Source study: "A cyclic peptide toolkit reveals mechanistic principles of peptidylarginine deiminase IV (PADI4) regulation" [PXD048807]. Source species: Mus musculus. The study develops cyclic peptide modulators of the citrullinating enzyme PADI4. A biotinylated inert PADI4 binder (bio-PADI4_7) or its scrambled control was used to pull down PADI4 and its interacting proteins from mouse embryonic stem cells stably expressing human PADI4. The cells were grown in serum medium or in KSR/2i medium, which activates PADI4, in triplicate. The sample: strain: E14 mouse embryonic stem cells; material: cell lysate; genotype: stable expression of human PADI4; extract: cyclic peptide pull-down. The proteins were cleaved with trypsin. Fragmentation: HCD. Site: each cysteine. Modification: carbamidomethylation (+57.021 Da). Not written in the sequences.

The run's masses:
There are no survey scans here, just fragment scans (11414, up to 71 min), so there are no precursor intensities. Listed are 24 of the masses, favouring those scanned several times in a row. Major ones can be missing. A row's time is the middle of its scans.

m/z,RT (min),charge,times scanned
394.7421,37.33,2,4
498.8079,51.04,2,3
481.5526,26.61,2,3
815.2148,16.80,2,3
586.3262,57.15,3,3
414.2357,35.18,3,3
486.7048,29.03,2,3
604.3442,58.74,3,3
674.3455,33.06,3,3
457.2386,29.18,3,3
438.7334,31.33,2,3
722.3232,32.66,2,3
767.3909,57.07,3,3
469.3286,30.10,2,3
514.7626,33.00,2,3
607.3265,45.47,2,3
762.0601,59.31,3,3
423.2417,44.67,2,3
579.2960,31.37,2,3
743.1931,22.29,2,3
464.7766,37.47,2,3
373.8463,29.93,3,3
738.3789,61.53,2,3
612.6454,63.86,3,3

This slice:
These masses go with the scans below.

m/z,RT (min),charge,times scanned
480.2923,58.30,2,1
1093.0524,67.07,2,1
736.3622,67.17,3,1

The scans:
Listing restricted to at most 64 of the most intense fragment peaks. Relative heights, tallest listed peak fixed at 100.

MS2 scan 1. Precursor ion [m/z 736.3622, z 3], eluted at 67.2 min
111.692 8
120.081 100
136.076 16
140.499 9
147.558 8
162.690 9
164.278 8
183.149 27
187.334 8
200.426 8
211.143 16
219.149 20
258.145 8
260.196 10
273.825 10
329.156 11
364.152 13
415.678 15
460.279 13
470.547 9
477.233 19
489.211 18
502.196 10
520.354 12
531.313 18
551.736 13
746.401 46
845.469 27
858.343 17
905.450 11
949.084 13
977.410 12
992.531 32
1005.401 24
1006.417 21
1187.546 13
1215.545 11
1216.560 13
Suggested sequence: LGVENCYFPIFVSQAALEK with a sodium ion in place of a proton (+21.982 Da) (unlocalised)
Confidence: uncertain
What each peak is:
111.692 8 ?
120.081 100 imm(F)
136.076 16 imm(Y)
140.499 9 ?
147.558 8 ?
162.690 9 ?
164.278 8 ?
183.149 27 internal PI-CO
187.334 8 ?
200.426 8 ?
211.143 16 internal PI
219.149 20 ?
258.145 8 y2-H2O
260.196 10 ?
273.825 10 ?
329.156 11 ?
364.152 13 ?
415.678 15 ?
460.279 13 y4
470.547 9 ?
477.233 19 ?
489.211 18 ?
502.196 10 ?
520.354 12 ?
531.313 18 y5
551.736 13 ?
746.401 46 y7
845.469 27 y8
858.343 17 b7
905.450 11 ?
949.084 13 ?
977.410 12 a8
992.531 32 y9
1005.401 24 b8
1006.417 21 ?
1187.546 13 a10
1215.545 11 b10
1216.560 13 ?

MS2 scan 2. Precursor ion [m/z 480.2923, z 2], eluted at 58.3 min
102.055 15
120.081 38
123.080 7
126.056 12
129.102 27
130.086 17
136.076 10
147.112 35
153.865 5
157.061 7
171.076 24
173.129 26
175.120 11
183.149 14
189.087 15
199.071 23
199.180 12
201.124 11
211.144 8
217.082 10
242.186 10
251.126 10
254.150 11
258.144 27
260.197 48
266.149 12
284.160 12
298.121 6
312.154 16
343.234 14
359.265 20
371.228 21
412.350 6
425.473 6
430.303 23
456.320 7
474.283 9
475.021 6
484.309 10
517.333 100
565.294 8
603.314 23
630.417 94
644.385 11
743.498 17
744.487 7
Suggested sequence: ESILSAVLK
Confidence: secure
What each peak is:
102.055 15 a1
120.081 38 ?
123.080 7 ?
126.056 12 ?
129.102 27 y1-H2O
130.086 17 y1-NH3
136.076 10 ?
147.112 35 y1
153.865 5 ?
157.061 7 ?
171.076 24 ?
173.129 26 internal SI-CO
175.120 11 ?
183.149 14 ?
189.087 15 a2
199.071 23 b2-H2O
199.180 12 ?
201.124 11 internal SI
211.144 8 ?
217.082 10 b2
242.186 10 y2-H2O
251.126 10 ?
254.150 11 ?
258.144 27 internal SAV
260.197 48 y2
266.149 12 ?
284.160 12 ?
298.121 6 ?
312.154 16 b3-H2O
343.234 14 ?
359.265 20 y3
371.228 21 internal LSAV
412.350 6 ?
425.473 6 ?
430.303 23 y4
456.320 7 ?
474.283 9 ?
475.021 6 ?
484.309 10 ?
517.333 100 y5
565.294 8 ?
603.314 23 ?
630.417 94 y6
644.385 11 ?
743.498 17 y7
744.487 7 ?

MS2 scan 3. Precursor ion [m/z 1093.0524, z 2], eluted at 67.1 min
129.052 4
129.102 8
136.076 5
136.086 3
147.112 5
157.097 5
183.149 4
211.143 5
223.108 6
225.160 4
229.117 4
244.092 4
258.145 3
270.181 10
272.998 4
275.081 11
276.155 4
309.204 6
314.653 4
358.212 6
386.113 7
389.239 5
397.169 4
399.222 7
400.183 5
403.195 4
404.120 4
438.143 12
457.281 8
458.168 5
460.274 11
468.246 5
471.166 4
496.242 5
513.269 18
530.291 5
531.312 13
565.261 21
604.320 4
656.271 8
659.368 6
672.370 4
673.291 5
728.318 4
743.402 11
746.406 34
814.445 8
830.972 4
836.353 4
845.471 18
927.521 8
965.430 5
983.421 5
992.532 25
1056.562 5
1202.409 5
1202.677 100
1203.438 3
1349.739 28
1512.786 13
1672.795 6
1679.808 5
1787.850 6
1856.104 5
Suggested sequence: LGVENCYFPIFVSQAALEK
Confidence: secure
What each peak is:
129.052 4 ?
129.102 8 y1-H2O
136.076 5 imm(Y)
136.086 3 ?
147.112 5 y1
157.097 5 internal GV
183.149 4 internal PI-CO
211.143 5 internal PI
223.108 6 ?
225.160 4 ?
229.117 4 internal VE
244.092 4 internal EN
258.145 3 y2-H2O
270.181 10 b3
272.998 4 ?
275.081 11 internal NC
276.155 4 y2
309.204 6 ?
314.653 4 ?
358.212 6 internal FPI
386.113 7 internal ENC-H2O
389.239 5 y3
397.169 4 ?
399.222 7 b4
400.183 5 internal GVEN
403.195 4 ?
404.120 4 internal ENC
438.143 12 internal NCY
457.281 8 internal PIFV
458.168 5 ?
460.274 11 y4
468.246 5 ?
471.166 4 internal CYF
496.242 5 b5-NH3
513.269 18 b5
530.291 5 ?
531.312 13 y5
565.261 21 ?
604.320 4 ?
656.271 8 b6-NH3
659.368 6 y6
672.370 4 internal PIFVSQ
673.291 5 b6
728.318 4 ?
743.402 11 ?
746.406 34 y7
814.445 8 ?
830.972 4 ?
836.353 4 b7
845.471 18 y8
927.521 8 ?
965.430 5 b8-H2O
983.421 5 b8
992.532 25 y9
1056.562 5 ?
1202.409 5 ?
1202.677 100 y11
1203.438 3 ?
1349.739 28 y12
1512.786 13 y13
1672.795 6 ?
1679.808 5 ?
1787.850 6 ?
1856.104 5 ?

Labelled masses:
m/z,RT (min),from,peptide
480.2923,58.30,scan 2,ESILSAVLK
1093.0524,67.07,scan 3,LGVENCYFPIFVSQAALEK
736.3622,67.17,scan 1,LGVENCYFPIFVSQAALEK with a sodium ion in place of a proton (+21.982 Da) (unlocalised) (only a guess)